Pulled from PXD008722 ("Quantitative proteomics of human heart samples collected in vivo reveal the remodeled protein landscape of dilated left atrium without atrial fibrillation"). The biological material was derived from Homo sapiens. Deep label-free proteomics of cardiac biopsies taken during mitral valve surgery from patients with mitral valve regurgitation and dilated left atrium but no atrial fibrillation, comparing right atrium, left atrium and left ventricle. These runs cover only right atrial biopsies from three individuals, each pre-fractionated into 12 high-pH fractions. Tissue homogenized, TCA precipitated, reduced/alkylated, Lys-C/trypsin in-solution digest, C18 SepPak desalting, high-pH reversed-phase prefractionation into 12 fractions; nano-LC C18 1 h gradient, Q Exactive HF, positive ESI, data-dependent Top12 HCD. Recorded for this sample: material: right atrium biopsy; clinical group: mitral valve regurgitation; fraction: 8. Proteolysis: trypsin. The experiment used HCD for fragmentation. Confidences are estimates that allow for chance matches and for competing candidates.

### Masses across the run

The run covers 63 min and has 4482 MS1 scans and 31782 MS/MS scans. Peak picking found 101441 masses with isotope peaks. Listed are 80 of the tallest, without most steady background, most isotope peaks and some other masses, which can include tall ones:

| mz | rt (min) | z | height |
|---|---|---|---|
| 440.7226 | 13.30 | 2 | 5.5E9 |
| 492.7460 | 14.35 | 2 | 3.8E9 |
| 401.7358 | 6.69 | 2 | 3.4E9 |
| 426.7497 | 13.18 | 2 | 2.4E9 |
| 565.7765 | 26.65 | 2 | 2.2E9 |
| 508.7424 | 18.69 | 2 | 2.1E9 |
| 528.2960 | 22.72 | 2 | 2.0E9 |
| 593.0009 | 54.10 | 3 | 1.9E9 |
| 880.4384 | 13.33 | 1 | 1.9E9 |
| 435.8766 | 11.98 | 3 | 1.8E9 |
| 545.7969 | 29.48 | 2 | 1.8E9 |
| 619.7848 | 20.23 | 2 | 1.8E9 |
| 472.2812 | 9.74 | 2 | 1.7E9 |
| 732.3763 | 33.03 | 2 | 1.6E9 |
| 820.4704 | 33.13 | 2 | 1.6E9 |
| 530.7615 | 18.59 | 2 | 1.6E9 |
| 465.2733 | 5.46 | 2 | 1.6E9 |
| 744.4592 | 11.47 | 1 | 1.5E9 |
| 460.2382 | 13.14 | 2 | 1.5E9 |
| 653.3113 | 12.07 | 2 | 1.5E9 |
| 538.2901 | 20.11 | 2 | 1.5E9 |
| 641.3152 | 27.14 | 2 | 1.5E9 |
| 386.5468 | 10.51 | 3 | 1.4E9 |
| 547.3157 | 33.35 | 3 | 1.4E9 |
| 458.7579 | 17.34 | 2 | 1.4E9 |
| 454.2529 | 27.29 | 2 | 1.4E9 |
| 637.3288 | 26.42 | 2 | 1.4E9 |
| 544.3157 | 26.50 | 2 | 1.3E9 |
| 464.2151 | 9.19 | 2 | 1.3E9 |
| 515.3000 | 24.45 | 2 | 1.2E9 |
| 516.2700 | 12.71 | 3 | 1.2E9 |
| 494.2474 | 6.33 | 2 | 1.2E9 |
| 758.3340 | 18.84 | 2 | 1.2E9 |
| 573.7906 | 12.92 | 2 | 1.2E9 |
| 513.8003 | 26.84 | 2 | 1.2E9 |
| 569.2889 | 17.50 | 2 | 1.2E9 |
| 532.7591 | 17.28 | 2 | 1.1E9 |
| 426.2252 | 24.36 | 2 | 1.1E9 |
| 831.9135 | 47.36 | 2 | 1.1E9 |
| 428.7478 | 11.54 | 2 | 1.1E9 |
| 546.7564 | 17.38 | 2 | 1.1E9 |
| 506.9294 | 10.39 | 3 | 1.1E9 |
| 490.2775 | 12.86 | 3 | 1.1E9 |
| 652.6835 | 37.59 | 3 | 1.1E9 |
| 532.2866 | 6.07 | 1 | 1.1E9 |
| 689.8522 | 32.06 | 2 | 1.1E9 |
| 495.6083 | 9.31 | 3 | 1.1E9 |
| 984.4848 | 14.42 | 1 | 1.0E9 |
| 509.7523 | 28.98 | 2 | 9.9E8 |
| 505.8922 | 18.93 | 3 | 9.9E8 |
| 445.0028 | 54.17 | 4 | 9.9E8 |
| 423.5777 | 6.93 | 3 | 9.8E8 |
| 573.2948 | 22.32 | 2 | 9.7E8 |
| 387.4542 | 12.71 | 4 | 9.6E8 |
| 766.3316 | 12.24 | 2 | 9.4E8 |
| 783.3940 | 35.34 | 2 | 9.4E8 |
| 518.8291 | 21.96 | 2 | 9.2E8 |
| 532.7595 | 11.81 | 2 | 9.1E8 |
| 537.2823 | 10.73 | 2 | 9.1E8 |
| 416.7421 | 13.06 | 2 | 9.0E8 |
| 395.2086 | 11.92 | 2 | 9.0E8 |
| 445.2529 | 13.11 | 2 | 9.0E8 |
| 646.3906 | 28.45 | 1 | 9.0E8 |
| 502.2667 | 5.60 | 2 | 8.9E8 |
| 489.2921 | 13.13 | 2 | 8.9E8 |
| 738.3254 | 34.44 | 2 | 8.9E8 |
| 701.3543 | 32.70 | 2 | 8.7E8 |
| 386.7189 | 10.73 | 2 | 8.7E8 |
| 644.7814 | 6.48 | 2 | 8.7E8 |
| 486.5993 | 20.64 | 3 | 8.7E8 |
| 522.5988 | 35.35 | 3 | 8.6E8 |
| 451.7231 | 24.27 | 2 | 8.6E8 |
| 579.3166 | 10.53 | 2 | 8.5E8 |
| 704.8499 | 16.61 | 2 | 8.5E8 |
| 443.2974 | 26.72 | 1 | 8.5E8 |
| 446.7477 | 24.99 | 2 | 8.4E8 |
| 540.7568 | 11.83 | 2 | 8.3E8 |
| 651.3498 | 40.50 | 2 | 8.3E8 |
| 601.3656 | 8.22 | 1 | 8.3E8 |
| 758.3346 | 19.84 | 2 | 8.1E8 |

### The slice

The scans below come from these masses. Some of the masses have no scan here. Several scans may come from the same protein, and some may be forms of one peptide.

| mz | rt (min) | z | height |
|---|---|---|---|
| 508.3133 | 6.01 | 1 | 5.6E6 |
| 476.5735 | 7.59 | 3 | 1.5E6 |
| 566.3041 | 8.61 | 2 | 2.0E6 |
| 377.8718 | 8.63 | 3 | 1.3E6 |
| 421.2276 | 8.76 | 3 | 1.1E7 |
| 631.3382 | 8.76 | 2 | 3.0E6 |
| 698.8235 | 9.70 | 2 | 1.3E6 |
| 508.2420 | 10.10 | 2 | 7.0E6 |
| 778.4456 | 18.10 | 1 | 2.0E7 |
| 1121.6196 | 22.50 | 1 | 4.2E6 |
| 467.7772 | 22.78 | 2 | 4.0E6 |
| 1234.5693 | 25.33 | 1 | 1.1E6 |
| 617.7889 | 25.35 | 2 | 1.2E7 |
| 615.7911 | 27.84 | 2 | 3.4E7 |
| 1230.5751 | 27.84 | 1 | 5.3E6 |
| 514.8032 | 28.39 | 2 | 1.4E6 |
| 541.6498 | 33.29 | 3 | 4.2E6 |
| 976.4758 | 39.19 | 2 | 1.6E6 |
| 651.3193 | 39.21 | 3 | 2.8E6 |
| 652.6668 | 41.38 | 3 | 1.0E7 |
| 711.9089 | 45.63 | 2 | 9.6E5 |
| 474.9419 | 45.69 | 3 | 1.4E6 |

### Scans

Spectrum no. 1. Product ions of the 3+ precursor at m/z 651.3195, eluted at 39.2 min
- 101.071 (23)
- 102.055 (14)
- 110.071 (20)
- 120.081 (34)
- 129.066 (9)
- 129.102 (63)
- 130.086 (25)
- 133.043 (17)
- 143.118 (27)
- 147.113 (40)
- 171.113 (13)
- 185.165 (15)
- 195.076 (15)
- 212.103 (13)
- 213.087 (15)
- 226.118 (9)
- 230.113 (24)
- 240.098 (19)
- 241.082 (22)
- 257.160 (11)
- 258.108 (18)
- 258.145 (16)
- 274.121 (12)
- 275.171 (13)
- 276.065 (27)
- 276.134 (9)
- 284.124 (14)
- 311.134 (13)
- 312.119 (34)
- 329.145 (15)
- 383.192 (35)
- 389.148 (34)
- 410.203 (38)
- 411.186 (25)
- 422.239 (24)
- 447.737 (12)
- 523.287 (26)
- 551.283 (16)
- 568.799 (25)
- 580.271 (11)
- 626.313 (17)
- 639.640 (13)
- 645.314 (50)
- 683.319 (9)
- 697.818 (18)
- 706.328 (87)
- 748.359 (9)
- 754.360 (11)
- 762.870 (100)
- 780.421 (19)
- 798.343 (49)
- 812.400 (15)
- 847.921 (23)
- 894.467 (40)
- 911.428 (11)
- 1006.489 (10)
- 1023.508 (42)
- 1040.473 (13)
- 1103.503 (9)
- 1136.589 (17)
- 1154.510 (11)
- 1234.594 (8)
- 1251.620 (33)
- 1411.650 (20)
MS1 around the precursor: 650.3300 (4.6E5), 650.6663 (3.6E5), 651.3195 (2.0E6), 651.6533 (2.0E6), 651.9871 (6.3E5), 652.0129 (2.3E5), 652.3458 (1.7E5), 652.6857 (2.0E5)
Suggested sequence: QEAVIC(cam)DLENKTEFQK - 99%
Source protein: Unconventional myosin-XVIIIb (MYO18B, Q8IUG5)
Peak identities: {"762.87": "y12++", "706.33": "y11++", "129.10": "y1-H2O+", "645.31": "precursor-H2O+++", "798.34": "b7-H2O+", "1023.51": "y8+", "147.11": "y1+", "894.47": "y7+", "410.20": "b4-H2O+", "120.08": "Imm-F", "389.15": "int IC(cam)D", "312.12": "b3-NH3+", "1251.62": "y10+", "143.12": "int AV-CO", "276.07": "int C(cam)D", "523.29": "b5-H2O+", "411.19": "b4-NH3+", "130.09": "y1-NH3+", "568.80": "y9++", "230.11": "a2+", "422.24": "y3+", "101.07": "a1+", "847.92": "y14++", "241.08": "b2-NH3+", "1411.65": "y11+", "240.10": "b2-H2O+", "780.42": "y6+", "258.11": "b2+", "697.82": "y11-NH3++", "133.04": "Imm-C(cam)", "1136.59": "y9+", "626.31": "y10++", "258.15": "y2-NH3+", "551.28": "y4+", "812.40": "y13++", "329.15": "b3+", "102.06": "Imm-E", "171.11": "int AV", "311.13": "b3-H2O+", "1040.47": "b9-H2O+", "275.17": "y2+", "274.12": "int IC(cam)", "447.74": "y7++", "911.43": "b8-H2O+", "257.16": "y2-H2O+", "1154.51": "b10-H2O+", "754.36": "y12-NH3++", "1006.49": "y8-NH3+", "683.32": "b6-H2O+", "276.13": "int FQ", "1234.59": "y10-NH3+"}

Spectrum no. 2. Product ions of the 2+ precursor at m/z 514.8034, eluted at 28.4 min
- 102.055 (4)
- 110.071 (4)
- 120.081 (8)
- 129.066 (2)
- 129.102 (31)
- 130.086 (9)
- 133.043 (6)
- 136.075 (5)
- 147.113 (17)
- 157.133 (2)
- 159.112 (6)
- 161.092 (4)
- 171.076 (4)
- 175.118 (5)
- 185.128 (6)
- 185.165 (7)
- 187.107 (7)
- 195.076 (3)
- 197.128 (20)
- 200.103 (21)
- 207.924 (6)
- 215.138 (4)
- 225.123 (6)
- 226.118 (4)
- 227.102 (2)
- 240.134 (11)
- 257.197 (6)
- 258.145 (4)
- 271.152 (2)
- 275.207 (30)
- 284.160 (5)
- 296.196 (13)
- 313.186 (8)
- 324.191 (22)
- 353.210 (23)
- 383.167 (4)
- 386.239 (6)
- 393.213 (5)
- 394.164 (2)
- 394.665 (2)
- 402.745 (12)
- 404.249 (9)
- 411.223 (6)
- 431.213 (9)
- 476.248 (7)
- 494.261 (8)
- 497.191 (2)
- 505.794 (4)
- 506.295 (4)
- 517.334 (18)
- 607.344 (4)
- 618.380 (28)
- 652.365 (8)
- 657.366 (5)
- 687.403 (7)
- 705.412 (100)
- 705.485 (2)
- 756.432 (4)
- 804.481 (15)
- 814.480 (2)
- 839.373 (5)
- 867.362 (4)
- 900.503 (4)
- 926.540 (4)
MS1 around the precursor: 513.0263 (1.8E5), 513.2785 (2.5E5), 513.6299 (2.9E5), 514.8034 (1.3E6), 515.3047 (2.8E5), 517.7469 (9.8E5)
Suggested sequence: (pyro)-QLVSTLEKK - 99%
Source protein: Myosin-14 (MYH14, Q7Z406)
Peak identities: {"705.41": "y6+", "129.10": "y1-H2O+", "275.21": "y2+", "618.38": "y5+", "353.21": "y6++", "324.19": "b3+", "197.13": "a2+", "517.33": "y4+", "147.11": "y1+", "804.48": "y7+", "296.20": "a3+", "402.75": "y7++", "240.13": "int EK-H2O", "431.21": "int STLE", "130.09": "y1-NH3+", "404.25": "y3+", "494.26": "b5-H2O+", "687.40": "y6-H2O+", "187.11": "int VS", "159.11": "int VS-CO", "411.22": "b4+", "257.20": "y2-H2O+", "386.24": "y3-H2O+", "225.12": "b2+", "393.21": "b4-H2O+", "215.14": "int TL", "506.30": "precursor-H2O++ iso1", "102.06": "Imm-E", "258.15": "int EK", "607.34": "b6-H2O+", "505.79": "precursor-H2O++"}

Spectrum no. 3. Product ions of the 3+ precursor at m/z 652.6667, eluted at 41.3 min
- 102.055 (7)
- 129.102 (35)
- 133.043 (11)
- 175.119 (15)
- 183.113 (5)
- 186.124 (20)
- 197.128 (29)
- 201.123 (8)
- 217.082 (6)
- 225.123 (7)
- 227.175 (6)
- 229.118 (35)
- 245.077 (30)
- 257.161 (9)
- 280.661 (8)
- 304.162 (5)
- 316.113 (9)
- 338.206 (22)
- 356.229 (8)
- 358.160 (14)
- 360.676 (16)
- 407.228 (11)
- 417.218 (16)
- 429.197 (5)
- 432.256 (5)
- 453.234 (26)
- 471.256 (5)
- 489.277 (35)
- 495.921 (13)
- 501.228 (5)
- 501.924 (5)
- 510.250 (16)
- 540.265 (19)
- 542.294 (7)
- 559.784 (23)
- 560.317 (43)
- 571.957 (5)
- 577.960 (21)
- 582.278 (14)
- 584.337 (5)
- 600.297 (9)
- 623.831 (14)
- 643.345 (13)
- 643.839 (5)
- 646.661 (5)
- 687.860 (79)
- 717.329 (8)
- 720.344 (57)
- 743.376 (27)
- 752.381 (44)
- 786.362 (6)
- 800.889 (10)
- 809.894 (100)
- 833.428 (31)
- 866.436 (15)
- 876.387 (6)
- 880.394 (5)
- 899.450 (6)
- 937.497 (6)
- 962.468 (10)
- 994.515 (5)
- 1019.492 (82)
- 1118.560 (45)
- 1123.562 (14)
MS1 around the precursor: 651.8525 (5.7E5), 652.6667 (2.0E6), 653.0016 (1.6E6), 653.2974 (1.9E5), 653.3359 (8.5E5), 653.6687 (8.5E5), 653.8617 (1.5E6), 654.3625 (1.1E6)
Suggested sequence: (pyro)-QILDEAGKVGELC(cam)AGKER - 99%
Source protein: Vinculin (VCL, P18206)
Peak identities: {"809.89": "y15++", "1019.49": "y9+", "687.86": "y13++", "720.34": "y6+", "1118.56": "y10+", "752.38": "y14++", "560.32": "y5+", "489.28": "y4+", "229.12": "int LD", "833.43": "y7+", "245.08": "int DE", "197.13": "a2+", "743.38": "y14-H2O++", "453.23": "b4+", "559.78": "y10++", "338.21": "b3+", "577.96": "y16+++", "186.12": "int GK", "540.27": "y15+++", "360.68": "y6++", "510.25": "y9++", "417.22": "y7++", "175.12": "y1+", "866.44": "y16++", "623.83": "y11++", "582.28": "b5+", "1123.56": "b11+", "358.16": "int LDE", "133.04": "Imm-C(cam)", "800.89": "y15-H2O++", "962.47": "y8+", "316.11": "int DEA", "257.16": "int AGK", "201.12": "int LD-CO", "280.66": "y5++", "356.23": "int AGKV", "102.06": "Imm-E", "225.12": "b2+", "227.18": "int IL", "217.08": "int DE-CO", "937.50": "b9+", "429.20": "int LDEA", "994.52": "b10+", "304.16": "y2+", "432.26": "y3+", "646.66": "precursor-H2O+++"}

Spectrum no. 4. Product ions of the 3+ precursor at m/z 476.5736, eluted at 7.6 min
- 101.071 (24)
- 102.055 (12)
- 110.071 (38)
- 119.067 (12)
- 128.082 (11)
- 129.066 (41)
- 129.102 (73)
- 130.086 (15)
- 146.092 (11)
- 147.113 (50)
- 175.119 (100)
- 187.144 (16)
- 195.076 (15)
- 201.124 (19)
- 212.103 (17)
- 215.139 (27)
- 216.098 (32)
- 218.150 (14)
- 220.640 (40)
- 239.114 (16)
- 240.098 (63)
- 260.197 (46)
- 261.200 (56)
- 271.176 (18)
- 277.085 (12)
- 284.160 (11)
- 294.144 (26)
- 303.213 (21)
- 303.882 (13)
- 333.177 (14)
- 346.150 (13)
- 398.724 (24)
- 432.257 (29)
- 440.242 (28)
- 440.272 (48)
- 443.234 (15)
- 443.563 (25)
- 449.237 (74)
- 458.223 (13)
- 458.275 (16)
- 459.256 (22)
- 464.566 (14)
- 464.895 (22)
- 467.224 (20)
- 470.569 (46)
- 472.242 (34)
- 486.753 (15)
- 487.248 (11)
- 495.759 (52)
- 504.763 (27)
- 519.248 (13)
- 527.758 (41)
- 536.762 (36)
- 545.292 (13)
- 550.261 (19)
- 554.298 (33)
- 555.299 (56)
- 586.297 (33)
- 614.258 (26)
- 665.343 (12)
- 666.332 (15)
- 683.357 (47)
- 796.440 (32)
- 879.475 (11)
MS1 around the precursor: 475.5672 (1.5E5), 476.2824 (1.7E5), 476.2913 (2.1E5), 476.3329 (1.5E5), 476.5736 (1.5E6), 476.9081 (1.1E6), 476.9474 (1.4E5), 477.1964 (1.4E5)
Suggested sequence: QQVEM(ox)LQDHKR - 99%
Source protein: Unconventional myosin-XVIIIb (MYO18B, Q8IUG5)
Peak identities: {"175.12": "y1+", "240.10": "b2-NH3+", "555.30": "y4+", "440.27": "y3+", "683.36": "y5+", "470.57": "precursor-H2O+++", "527.76": "y8-H2O++", "220.64": "y3++", "110.07": "Imm-H", "536.76": "y8++", "472.24": "y7++", "554.30": "y9-CH4SO++", "586.30": "y9++", "796.44": "y6+", "440.24": "y7-CH4SO++", "504.76": "y8-CH4SO++", "614.26": "b5-H2O+", "101.07": "a1+", "398.72": "y6++", "303.21": "y2+", "467.22": "b4-H2O+", "239.11": "b2-H2O+", "666.33": "y5-NH3+", "333.18": "y5-H2O++", "277.09": "int EM(ox)", "102.06": "Imm-E", "665.34": "y5-H2O+", "879.48": "y7-CH4SO+"}

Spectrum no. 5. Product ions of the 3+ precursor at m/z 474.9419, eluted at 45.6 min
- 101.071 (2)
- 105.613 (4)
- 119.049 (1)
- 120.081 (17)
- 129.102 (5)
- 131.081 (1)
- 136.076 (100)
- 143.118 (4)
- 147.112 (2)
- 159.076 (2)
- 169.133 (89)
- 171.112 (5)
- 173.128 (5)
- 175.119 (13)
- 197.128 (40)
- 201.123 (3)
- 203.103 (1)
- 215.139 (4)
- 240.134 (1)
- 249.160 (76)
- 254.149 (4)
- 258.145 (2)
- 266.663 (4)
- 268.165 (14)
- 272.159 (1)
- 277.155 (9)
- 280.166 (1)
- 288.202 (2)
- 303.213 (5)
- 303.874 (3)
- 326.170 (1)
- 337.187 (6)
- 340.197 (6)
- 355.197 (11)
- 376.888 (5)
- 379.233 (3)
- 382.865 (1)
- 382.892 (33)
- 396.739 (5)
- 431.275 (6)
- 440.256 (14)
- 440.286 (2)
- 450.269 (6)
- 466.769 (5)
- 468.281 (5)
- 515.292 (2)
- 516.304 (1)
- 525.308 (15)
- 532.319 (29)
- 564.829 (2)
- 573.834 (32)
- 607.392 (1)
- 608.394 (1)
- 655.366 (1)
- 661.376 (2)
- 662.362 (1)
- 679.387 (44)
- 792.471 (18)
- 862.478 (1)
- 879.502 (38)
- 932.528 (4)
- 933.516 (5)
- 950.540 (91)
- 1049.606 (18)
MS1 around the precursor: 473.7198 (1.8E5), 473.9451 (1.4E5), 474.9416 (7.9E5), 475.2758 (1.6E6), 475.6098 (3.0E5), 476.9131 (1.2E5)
Suggested sequence: LYPVASLFTQKR - 99%
Source protein: Pyruvate dehydrogenase phosphatase regulatory subunit, mitochondrial (PDPR, Q8NCN5)
Peak identities: {"136.08": "Imm-Y", "950.54": "y8+", "169.13": "int PV-CO", "249.16": "a2+", "679.39": "y5+", "197.13": "int PV", "879.50": "y7+", "382.89": "y10+++", "573.83": "y10++", "532.32": "y4+", "792.47": "y6+", "1049.61": "y9+", "120.08": "Imm-F", "525.31": "y9++", "268.17": "int PVA", "440.26": "y7++", "175.12": "y1+", "355.20": "int PVAS", "277.16": "b2+", "340.20": "y5++", "431.28": "y3+", "396.74": "y6++", "173.13": "int SL-CO", "466.77": "y8-H2O++", "303.21": "y2+", "468.28": "int PVASL", "171.11": "int VA", "933.52": "y8-NH3+", "254.15": "int ASL-H2O", "143.12": "int VA-CO", "932.53": "y8-H2O+", "266.66": "y4++", "201.12": "int SL", "101.07": "Imm-Q", "258.15": "int VAS", "564.83": "y10-H2O++", "515.29": "y4-NH3+", "661.38": "y5-H2O+", "159.08": "int AS", "240.13": "int VAS-H2O", "655.37": "y11++", "272.16": "int ASL", "516.30": "y9-H2O++", "662.36": "y5-NH3+", "131.08": "int AS-CO", "862.48": "y7-NH3+"}

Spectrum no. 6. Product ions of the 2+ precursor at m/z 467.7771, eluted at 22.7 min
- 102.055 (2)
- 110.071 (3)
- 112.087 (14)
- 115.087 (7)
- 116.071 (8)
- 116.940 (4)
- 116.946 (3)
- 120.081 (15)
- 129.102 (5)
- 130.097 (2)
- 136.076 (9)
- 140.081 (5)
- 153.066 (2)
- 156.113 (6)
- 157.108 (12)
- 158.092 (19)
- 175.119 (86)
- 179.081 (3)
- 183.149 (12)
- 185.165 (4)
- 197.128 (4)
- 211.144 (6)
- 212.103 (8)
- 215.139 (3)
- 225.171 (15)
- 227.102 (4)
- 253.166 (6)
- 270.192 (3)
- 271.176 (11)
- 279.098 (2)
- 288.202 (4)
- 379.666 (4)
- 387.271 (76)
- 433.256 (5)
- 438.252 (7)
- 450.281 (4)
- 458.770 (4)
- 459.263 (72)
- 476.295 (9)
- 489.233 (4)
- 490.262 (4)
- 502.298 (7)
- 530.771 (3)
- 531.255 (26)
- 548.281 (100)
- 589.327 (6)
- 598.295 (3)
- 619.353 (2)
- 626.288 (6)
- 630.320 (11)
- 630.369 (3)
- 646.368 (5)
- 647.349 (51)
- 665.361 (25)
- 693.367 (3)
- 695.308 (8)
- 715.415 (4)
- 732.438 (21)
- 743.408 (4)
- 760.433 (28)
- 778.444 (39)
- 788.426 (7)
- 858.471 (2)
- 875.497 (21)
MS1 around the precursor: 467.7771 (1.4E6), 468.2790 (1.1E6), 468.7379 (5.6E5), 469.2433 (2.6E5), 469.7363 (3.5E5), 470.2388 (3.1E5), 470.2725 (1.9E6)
Suggested sequence: RLYDVLR - 99%
Source protein: Complement factor D (CFD, P00746)
Peak identities: {"548.28": "b4+", "175.12": "y1+", "387.27": "y3+", "459.26": "precursor-NH3++", "647.35": "b5+", "778.44": "y6+", "760.43": "b6+", "531.26": "b4-NH3+", "665.36": "y5+", "732.44": "a6+", "158.09": "y1-NH3+", "112.09": "Imm-R-NH3", "157.11": "y1-H2O+", "630.32": "b5-NH3+", "271.18": "y2-NH3+", "136.08": "Imm-Y", "502.30": "y4+", "253.17": "b2-NH3+", "433.26": "b3+", "288.20": "y2+", "458.77": "precursor-H2O++", "743.41": "b6-NH3+", "270.19": "b2+", "619.35": "a5+", "279.10": "int YD"}

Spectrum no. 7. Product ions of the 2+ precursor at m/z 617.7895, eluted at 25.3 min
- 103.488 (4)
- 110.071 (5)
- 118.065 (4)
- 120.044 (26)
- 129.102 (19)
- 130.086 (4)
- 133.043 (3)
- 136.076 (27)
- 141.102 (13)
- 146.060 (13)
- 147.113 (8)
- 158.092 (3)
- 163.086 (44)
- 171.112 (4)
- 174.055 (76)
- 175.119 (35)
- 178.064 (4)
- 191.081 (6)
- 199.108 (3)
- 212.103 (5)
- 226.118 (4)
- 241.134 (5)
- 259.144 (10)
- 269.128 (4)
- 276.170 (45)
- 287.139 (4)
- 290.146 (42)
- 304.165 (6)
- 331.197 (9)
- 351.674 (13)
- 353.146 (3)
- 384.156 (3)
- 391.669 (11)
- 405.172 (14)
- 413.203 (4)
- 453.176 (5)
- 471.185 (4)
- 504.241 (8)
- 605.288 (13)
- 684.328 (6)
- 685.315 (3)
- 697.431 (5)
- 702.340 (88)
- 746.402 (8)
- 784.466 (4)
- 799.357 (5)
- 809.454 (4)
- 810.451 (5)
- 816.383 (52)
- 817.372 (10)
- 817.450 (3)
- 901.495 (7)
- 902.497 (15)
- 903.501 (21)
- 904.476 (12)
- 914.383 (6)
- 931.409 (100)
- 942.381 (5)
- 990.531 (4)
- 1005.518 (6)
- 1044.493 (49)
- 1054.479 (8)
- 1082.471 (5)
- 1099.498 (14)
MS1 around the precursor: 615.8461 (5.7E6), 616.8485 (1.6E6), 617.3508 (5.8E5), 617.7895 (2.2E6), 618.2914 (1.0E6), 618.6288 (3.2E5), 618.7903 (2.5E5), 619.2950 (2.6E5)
Suggested sequence: W(kyn)IDNPTVDDR - 90%
Source protein: Vinculin (VCL, P18206)
Peak identities: {"931.41": "y8+", "702.34": "y6+", "816.38": "y7+", "1044.49": "y9+", "276.17": "a2+", "163.09": "a1+", "290.15": "y2+", "175.12": "y1+", "405.17": "y3+", "351.67": "y6++", "605.29": "y5+", "504.24": "y4+", "304.17": "b2+", "684.33": "y6-H2O+", "914.38": "y8-NH3+", "212.10": "int NP", "799.36": "y7-NH3+", "171.11": "int PT-CO", "413.20": "int PTVD", "158.09": "y1-NH3+", "685.32": "y6-NH3+", "199.11": "int PT"}

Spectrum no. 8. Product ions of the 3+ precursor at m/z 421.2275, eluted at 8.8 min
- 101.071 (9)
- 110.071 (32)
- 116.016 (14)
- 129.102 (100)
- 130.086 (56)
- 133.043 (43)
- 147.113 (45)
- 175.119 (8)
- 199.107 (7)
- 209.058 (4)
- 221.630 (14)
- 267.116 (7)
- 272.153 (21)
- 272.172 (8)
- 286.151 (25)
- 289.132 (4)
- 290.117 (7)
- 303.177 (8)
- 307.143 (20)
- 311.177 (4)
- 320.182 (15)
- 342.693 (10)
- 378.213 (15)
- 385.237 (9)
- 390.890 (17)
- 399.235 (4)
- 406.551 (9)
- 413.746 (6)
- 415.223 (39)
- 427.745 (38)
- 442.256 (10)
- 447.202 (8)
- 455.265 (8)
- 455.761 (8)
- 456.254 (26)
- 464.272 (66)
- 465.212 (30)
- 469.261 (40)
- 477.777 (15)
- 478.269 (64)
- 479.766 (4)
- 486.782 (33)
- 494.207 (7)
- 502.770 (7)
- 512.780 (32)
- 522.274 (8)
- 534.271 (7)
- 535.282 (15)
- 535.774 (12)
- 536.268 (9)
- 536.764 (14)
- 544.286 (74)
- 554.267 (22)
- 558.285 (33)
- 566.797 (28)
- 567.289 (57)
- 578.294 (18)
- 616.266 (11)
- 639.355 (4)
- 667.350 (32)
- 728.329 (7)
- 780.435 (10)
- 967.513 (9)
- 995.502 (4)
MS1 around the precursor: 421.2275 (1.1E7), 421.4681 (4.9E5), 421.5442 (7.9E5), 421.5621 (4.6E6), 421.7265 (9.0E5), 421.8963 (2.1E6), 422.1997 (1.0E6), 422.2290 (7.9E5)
Suggested sequence: ERREILGTC(cam)K - 99%
Source protein: Vinculin (VCL, P18206)
Peak identities: {"129.10": "y1-H2O+", "478.27": "b8++", "130.09": "y1-NH3+", "147.11": "y1+", "133.04": "Imm-C(cam)", "469.26": "b8-H2O++", "415.22": "precursor-H2O+++", "427.75": "b7++", "558.29": "b9++", "667.35": "b5-NH3+", "465.21": "y4+", "286.15": "b2+", "554.27": "b4-NH3+", "307.14": "y2+", "578.29": "y5+", "378.21": "y9+++", "221.63": "b3++", "780.44": "b6-NH3+", "342.69": "b5++", "442.26": "b3+", "447.20": "y4-H2O+", "290.12": "y2-NH3+", "399.24": "b6++", "289.13": "y2-H2O+"}

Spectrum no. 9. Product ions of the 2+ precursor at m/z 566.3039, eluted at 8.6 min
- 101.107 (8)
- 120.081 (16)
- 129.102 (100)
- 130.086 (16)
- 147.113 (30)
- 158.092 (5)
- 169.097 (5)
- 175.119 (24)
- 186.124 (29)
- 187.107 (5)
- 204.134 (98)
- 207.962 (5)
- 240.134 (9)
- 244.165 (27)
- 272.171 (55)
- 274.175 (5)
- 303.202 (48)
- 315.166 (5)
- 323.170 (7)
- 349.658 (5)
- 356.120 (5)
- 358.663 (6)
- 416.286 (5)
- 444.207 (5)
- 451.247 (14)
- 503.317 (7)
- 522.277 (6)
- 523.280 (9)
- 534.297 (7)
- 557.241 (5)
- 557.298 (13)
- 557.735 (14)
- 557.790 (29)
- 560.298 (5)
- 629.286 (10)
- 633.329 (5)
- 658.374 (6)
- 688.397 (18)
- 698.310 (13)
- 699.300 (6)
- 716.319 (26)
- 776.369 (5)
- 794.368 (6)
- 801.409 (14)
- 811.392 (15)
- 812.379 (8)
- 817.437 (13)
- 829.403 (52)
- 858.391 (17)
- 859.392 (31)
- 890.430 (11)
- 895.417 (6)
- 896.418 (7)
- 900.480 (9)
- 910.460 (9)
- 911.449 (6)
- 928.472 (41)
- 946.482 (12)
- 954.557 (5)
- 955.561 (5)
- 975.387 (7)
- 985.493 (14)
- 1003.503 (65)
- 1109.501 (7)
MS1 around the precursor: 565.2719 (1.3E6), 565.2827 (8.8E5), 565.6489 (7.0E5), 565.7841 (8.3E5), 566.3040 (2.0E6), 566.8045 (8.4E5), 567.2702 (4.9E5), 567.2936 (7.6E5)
Suggested sequence: KGEEGQSIVGK - 99%
Source protein: Unconventional myosin-XVIIIb (MYO18B, Q8IUG5)
Peak identities: {"129.10": "y1-H2O+", "204.13": "y2+", "1003.50": "y10+", "829.40": "b8+", "303.20": "y3+", "928.47": "b9+", "147.11": "y1+", "186.12": "b2+", "557.79": "precursor-NH3++", "716.32": "b7+", "688.40": "y7+", "130.09": "y1-NH3+", "811.39": "b8-H2O+", "801.41": "a8+", "985.49": "b10+", "817.44": "y8+", "698.31": "b7-H2O+", "557.30": "precursor-H2O++", "946.48": "y9+", "629.29": "b6+", "900.48": "a9+", "910.46": "b9-H2O+", "101.11": "a1+", "812.38": "b8-NH3+", "503.32": "y5+", "911.45": "b9-NH3+", "358.66": "b7++", "315.17": "b3+", "444.21": "b4+", "349.66": "b7-H2O++", "416.29": "y4+", "187.11": "y2-NH3+", "169.10": "b2-NH3+"}

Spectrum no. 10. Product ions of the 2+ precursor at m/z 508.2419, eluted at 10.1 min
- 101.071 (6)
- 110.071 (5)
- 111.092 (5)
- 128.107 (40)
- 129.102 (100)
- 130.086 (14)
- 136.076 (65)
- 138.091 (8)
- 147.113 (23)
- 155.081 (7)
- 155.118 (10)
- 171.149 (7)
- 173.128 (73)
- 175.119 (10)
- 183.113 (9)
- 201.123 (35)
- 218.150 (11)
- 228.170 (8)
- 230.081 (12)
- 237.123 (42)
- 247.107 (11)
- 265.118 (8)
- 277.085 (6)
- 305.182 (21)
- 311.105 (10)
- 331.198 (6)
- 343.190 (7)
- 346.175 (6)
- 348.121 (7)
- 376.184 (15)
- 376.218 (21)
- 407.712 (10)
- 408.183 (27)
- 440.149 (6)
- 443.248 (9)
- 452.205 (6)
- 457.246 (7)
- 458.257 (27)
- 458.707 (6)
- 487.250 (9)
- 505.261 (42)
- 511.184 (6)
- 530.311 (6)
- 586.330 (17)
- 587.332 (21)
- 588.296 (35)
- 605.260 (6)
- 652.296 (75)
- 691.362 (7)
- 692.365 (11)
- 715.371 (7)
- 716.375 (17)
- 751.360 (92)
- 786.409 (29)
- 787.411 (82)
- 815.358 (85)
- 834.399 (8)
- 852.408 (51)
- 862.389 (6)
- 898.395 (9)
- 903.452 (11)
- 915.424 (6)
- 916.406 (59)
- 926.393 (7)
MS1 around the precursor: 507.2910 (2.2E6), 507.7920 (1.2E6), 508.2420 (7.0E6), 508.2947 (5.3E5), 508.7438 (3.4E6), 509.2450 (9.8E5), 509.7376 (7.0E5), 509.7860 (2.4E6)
Suggested sequence: VTYM(ox)EASAK - 99%
Source protein: Ras-related protein R-Ras2 (RRAS2, P62070)
Peak identities: {"129.10": "y1-H2O+", "751.36": "y7-CH4SO+", "815.36": "y7+", "652.30": "y6+", "173.13": "a2+", "136.08": "Imm-Y", "916.41": "y8+", "852.41": "y8-CH4SO+", "237.12": "int TY-CO", "505.26": "y5+", "588.30": "y6-CH4SO+", "201.12": "b2+", "408.18": "y7++", "147.11": "y1+", "305.18": "y3+", "376.22": "y4+", "376.18": "y7-CH4SO++", "130.09": "y1-NH3+", "247.11": "int TY-H2O", "218.15": "y2+", "311.11": "int YM(ox)", "898.40": "y8-H2O+", "487.25": "y5-H2O+", "183.11": "b2-H2O+", "265.12": "int TY", "348.12": "int M(ox)EA", "277.09": "int M(ox)E", "511.18": "int YM(ox)EA", "346.18": "b3-H2O+", "458.71": "y8++", "440.15": "int YM(ox)E"}

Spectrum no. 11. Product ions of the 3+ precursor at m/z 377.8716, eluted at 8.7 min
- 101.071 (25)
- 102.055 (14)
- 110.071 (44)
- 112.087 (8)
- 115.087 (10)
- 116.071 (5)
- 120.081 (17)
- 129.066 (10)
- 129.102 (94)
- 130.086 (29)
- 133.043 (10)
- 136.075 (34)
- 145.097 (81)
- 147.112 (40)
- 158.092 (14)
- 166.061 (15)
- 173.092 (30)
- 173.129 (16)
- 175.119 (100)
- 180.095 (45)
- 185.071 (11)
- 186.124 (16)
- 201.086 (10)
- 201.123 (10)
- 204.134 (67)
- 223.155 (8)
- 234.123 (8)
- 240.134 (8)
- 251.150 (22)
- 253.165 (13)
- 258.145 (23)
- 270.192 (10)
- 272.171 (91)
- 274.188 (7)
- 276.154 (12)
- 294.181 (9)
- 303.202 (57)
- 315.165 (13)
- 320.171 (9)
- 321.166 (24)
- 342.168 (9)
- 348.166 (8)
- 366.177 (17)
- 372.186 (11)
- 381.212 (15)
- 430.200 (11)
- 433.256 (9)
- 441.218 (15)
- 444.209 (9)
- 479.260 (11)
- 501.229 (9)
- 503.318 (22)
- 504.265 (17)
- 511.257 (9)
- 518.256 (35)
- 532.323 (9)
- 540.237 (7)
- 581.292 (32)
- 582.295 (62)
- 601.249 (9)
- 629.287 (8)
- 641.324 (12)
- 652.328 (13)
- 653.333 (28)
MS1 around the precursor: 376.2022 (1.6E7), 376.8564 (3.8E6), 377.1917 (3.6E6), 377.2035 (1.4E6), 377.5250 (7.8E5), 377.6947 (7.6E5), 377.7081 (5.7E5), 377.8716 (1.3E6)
Same neutral mass as scan 9, in a different charge state and at about the same time. Recurring here: that scan's b2+, b3+, b4+, b6+, y1+, y2+, y3+ and y5+.
Suggested sequence: KGEEGQSIVGK - 99%
Source protein: Unconventional myosin-XVIIIb (MYO18B, Q8IUG5)
Peak identities: {"129.10": "y1-H2O+", "204.13": "y2+", "303.20": "y3+", "147.11": "y1+", "130.09": "y1-NH3+", "101.07": "Imm-Q", "503.32": "y5+", "186.12": "b2+", "102.06": "Imm-E", "315.17": "b3+", "444.21": "b4+", "501.23": "b5+", "629.29": "b6+"}

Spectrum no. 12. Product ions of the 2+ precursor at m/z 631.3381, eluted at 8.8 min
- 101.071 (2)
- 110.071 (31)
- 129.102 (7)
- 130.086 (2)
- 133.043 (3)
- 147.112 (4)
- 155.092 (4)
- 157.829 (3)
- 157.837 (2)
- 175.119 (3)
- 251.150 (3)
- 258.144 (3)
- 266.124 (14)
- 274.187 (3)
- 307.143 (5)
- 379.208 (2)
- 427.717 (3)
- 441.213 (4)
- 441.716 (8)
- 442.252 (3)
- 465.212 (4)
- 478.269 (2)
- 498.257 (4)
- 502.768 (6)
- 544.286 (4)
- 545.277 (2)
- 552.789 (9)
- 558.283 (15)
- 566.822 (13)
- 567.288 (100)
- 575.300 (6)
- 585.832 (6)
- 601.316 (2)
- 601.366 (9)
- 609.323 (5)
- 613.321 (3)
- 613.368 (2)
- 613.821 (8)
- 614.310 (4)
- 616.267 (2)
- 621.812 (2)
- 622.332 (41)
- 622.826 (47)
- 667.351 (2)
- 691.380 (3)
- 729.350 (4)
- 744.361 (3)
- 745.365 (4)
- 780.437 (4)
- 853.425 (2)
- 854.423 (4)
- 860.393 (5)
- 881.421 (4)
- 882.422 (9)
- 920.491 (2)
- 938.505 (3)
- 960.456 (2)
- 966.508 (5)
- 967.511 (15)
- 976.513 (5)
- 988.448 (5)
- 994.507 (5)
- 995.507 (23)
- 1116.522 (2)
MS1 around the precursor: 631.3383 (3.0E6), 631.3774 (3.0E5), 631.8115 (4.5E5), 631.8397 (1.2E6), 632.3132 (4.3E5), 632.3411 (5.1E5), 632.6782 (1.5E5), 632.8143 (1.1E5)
The same neutral mass as scan 8, in a different charge state and at about the same time. Shared peaks include that scan's b3+, b8++, b9++, y1+, y2+ and y4+.
Suggested sequence: ERREILGTC(cam)K - 99%
Source protein: Vinculin (VCL, P18206)
Peak identities: {"622.83": "precursor-NH3++", "622.33": "precursor-H2O++", "558.28": "b9++", "129.10": "y1-H2O+", "307.14": "y2+", "147.11": "y1+", "465.21": "y4+", "780.44": "b6-NH3+", "938.51": "b8-NH3+", "691.38": "y6+", "442.25": "b3+", "133.04": "Imm-C(cam)", "478.27": "b8++", "130.09": "y1-NH3+", "667.35": "b5-NH3+"}

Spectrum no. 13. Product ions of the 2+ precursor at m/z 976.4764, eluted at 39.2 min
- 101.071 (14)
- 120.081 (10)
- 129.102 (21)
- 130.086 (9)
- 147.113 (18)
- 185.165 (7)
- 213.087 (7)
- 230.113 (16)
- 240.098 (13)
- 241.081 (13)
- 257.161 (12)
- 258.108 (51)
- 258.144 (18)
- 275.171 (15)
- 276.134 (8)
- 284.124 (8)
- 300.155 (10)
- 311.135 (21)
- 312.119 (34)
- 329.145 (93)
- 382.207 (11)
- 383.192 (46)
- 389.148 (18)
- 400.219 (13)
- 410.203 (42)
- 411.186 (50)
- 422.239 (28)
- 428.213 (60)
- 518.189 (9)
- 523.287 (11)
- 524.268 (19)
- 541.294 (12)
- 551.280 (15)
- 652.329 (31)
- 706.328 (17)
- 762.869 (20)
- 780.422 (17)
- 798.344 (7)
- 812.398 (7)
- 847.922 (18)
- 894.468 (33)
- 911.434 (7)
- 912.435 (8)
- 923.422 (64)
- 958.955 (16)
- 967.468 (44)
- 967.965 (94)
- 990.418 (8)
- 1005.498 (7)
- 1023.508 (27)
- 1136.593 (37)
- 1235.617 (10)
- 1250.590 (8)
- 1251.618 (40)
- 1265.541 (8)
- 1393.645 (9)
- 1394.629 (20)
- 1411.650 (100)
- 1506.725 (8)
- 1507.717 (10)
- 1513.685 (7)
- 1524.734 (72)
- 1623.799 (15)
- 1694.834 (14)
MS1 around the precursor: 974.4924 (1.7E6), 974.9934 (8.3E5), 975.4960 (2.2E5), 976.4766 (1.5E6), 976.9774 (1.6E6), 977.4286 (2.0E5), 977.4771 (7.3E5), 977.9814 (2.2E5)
Same neutral mass as scan 1, in a different charge state and at about the same time. The peaks in common include scan 1's y8+, y9+, y10+, y11+, y11++, y12++, y13++ and y14++.
Suggested sequence: QEAVIC(cam)DLENKTEFQK - 99%
Source protein: Unconventional myosin-XVIIIb (MYO18B, Q8IUG5)
Peak identities: {"1411.65": "y11+", "967.97": "precursor-NH3++", "329.15": "b3+", "1524.73": "y12+", "428.21": "b4+", "258.11": "b2+", "411.19": "b4-NH3+", "967.47": "precursor-H2O++", "410.20": "b4-H2O+", "1251.62": "y10+", "1136.59": "y9+", "312.12": "b3-NH3+", "894.47": "y7+", "652.33": "y5+", "422.24": "y3+", "1023.51": "y8+", "129.10": "y1-H2O+", "311.14": "b3-H2O+", "762.87": "y12++", "1394.63": "y11-NH3+", "524.27": "b5-NH3+", "147.11": "y1+", "389.15": "int IC(cam)D", "847.92": "y14++", "258.14": "y2-NH3+", "706.33": "y11++", "780.42": "y6+", "230.11": "a2+", "275.17": "y2+", "551.28": "y4+", "1623.80": "y13+", "101.07": "a1+", "1694.83": "y14+", "240.10": "b2-H2O+", "241.08": "b2-NH3+", "400.22": "a4+", "541.29": "b5+", "257.16": "y2-H2O+", "523.29": "b5-H2O+", "120.08": "Imm-F", "1507.72": "y12-NH3+", "300.16": "int EAV", "130.09": "y1-NH3+", "518.19": "int C(cam)DLE", "1393.65": "y11-H2O+", "1506.73": "y12-H2O+", "912.44": "b8-H2O+ iso1", "276.13": "int FQ", "812.40": "y13++", "798.34": "b7-H2O+", "1513.69": "b13-NH3+", "911.43": "b8-H2O+", "1005.50": "y8-H2O+"}

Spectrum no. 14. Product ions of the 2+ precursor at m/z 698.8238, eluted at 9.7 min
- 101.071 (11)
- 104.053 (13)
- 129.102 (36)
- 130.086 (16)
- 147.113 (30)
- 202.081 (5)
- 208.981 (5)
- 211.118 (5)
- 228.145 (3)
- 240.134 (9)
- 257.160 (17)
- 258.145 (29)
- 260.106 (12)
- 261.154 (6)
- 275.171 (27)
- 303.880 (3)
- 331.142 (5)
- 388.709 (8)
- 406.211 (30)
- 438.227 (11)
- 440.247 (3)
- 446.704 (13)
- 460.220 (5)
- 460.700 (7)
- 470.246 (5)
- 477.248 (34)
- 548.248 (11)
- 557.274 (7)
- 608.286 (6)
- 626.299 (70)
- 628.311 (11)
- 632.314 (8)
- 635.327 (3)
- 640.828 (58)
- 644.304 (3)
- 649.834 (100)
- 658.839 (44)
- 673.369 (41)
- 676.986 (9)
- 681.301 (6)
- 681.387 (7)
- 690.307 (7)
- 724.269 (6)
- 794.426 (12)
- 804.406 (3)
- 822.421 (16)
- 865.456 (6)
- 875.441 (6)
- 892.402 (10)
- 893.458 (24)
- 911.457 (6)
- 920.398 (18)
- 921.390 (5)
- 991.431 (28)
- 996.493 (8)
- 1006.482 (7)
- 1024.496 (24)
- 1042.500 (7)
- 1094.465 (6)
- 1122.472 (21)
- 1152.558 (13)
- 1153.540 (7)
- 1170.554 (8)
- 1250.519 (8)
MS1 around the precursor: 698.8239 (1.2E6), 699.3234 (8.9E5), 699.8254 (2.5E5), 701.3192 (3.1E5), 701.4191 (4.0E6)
Suggested sequence: ARGQGSS(ph)PVAMQK - 95%
Source protein: Vinculin (VCL, P18206)
Peak identities: {"649.83": "precursor-H3PO4++", "626.30": "b7-H3PO4+", "673.37": "y6+", "129.10": "y1-H2O+", "477.25": "y4+", "406.21": "y3+", "147.11": "y1+", "258.15": "y2-NH3+", "991.43": "b10+", "275.17": "y2+", "1024.50": "b11-H3PO4+", "893.46": "b10-H3PO4+", "1122.47": "b11+", "920.40": "b9+", "257.16": "y2-H2O+", "130.09": "y1-NH3+", "822.42": "b9-H3PO4+", "1152.56": "b12-H3PO4+", "104.05": "Imm-M", "260.11": "int MQ", "101.07": "Imm-Q", "892.40": "a9+", "1250.52": "b12+", "690.31": "precursor-NH3++", "557.27": "b6+", "460.70": "b9++", "1094.47": "y10-H2O+", "724.27": "b7+", "460.22": "y4-NH3+", "331.14": "int AMQ", "470.25": "b5+", "211.12": "b2-NH3+", "228.15": "b2+"}

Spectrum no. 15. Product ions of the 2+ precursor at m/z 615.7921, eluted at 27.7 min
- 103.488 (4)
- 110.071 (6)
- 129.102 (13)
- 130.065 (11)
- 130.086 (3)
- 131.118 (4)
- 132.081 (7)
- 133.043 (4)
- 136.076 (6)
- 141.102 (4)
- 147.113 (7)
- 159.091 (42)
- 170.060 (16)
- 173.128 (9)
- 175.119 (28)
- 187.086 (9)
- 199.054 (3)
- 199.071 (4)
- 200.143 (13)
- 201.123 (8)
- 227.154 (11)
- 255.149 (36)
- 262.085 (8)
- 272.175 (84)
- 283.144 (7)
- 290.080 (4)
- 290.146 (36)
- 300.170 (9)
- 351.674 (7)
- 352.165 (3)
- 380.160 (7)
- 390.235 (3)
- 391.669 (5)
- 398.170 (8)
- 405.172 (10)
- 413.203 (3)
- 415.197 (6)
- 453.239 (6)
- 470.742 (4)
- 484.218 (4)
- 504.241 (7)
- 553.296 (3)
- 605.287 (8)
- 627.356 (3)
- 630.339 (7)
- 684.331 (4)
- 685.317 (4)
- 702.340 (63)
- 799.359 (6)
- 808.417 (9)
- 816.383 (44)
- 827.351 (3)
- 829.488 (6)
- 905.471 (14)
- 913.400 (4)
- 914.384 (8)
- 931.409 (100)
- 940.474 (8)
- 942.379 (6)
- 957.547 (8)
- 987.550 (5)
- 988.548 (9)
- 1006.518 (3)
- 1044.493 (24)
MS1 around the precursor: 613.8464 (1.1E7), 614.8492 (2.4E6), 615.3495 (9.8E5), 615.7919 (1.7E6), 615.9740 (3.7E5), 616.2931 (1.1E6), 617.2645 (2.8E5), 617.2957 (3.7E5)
Relative to scan 7, this peptide measures about 3.99 Da lighter. Shared peaks include that scan's y3+, y4+, y5+, y6+, y6++, y7+, y8+ and y9+. Moved by the same mass: that scan's b2+ to 300.17.
Suggested sequence: WIDNPTVDDR - 99%
Source protein: Vinculin (VCL, P18206)
Peak identities: {"931.41": "y8+", "272.18": "a2+", "702.34": "y6+", "816.38": "y7+", "159.09": "Imm-W", "290.15": "y2+", "175.12": "y1+", "1044.49": "y9+", "405.17": "y3+", "300.17": "b2+", "605.29": "y5+", "914.38": "y8-NH3+", "351.67": "y6++", "504.24": "y4+", "415.20": "b3+", "799.36": "y7-NH3+", "685.32": "y6-NH3+", "913.40": "y8-H2O+", "684.33": "y6-H2O+", "413.20": "int PTVD"}
Likely interfering peptide: LSLEGDHSTPPSAYGSVK, 3+, precursor 615.64. Ions: y1+ 147.11, b2+ 201.12, y4+ 390.24, y5+ 553.30, y8+ 808.42, y9+ 905.47, y10+ 1006.52

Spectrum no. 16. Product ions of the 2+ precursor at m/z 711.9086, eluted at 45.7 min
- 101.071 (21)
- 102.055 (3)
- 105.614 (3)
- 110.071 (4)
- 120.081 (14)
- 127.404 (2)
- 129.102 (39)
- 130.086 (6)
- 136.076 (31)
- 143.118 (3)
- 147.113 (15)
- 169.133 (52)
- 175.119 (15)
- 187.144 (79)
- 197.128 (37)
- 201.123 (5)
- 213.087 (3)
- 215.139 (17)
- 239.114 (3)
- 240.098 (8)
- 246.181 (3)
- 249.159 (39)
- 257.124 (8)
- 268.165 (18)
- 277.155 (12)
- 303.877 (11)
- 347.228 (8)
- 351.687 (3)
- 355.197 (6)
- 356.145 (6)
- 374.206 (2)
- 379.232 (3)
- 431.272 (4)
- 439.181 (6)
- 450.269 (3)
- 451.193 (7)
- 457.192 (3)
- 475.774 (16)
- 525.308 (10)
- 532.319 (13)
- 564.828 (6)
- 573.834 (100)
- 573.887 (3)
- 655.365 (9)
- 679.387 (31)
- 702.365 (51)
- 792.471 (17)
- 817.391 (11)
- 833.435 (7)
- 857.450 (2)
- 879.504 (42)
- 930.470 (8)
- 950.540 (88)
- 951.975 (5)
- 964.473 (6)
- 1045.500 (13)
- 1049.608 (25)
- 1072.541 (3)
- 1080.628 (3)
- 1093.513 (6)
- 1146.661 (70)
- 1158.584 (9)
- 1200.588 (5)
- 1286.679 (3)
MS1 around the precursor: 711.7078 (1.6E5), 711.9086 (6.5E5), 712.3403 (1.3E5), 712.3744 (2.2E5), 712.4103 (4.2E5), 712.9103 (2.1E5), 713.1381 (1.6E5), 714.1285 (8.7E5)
Same neutral mass as scan 5, at another charge and at about the same time. The peaks in common include that scan's y5+, y6+, y7+, y8+, y9+, y9++, y10++ and y11++.
Suggested sequence: LYPVASLFTQKR - 99%
Source protein: Pyruvate dehydrogenase phosphatase regulatory subunit, mitochondrial (PDPR, Q8NCN5)
Peak identities: {"573.83": "y10++", "950.54": "y8+", "1146.66": "y10+", "169.13": "int PV-CO", "879.50": "y7+", "249.16": "a2+", "197.13": "int PV", "136.08": "Imm-Y", "679.39": "y5+", "1049.61": "y9+", "101.07": "Imm-Q", "268.17": "int PVA", "792.47": "y6+", "475.77": "y8++", "175.12": "y1+", "120.08": "Imm-F", "532.32": "y4+", "277.16": "b2+", "525.31": "y9++", "655.37": "y11++", "355.20": "int PVAS", "564.83": "y10-H2O++", "201.12": "int SL", "431.27": "y3+", "374.21": "b3+"}

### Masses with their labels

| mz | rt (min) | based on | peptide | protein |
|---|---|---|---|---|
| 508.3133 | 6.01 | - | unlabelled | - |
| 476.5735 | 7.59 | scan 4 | QQVEM(ox)LQDHKR | MYO18B |
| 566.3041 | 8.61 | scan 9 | KGEEGQSIVGK | MYO18B |
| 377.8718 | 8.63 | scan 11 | KGEEGQSIVGK | MYO18B |
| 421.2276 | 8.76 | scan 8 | ERREILGTC(cam)K | VCL |
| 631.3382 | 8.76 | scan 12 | ERREILGTC(cam)K | VCL |
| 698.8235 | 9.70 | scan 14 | ARGQGSS(ph)PVAMQK | VCL |
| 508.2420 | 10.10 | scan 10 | VTYM(ox)EASAK | RRAS2 |
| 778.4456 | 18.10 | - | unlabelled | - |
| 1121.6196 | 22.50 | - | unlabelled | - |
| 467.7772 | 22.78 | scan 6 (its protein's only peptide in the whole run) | RLYDVLR | CFD (rests on one peptide) |
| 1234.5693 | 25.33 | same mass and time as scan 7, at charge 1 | W(kyn)IDNPTVDDR | VCL |
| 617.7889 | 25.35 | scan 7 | W(kyn)IDNPTVDDR | VCL |
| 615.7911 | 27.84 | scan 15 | WIDNPTVDDR | VCL |
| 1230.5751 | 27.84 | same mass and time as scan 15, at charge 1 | WIDNPTVDDR | VCL |
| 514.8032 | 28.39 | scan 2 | (pyro)-QLVSTLEKK | MYH14 |
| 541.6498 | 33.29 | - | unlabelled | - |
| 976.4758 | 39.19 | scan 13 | QEAVIC(cam)DLENKTEFQK | MYO18B |
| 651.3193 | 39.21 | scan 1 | QEAVIC(cam)DLENKTEFQK | MYO18B |
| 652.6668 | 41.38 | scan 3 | (pyro)-QILDEAGKVGELC(cam)AGKER | VCL |
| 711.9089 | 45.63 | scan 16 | LYPVASLFTQKR | PDPR |
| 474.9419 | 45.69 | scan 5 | LYPVASLFTQKR | PDPR |

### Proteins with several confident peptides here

- Scans 1, 4, 9, 11 and 13: 3 peptides of Unconventional myosin-XVIIIb (MYO18B, Q8IUG5). These scans cover residues 233-243, 1660-1670 and 1968-1983 of its 2567 residues.
- Scans 3, 7, 8, 12, 14 and 15: 4 peptides of Vinculin (VCL, P18206). These scans cover residues 301-326, 340-352 and 503-512 of its 1134 residues.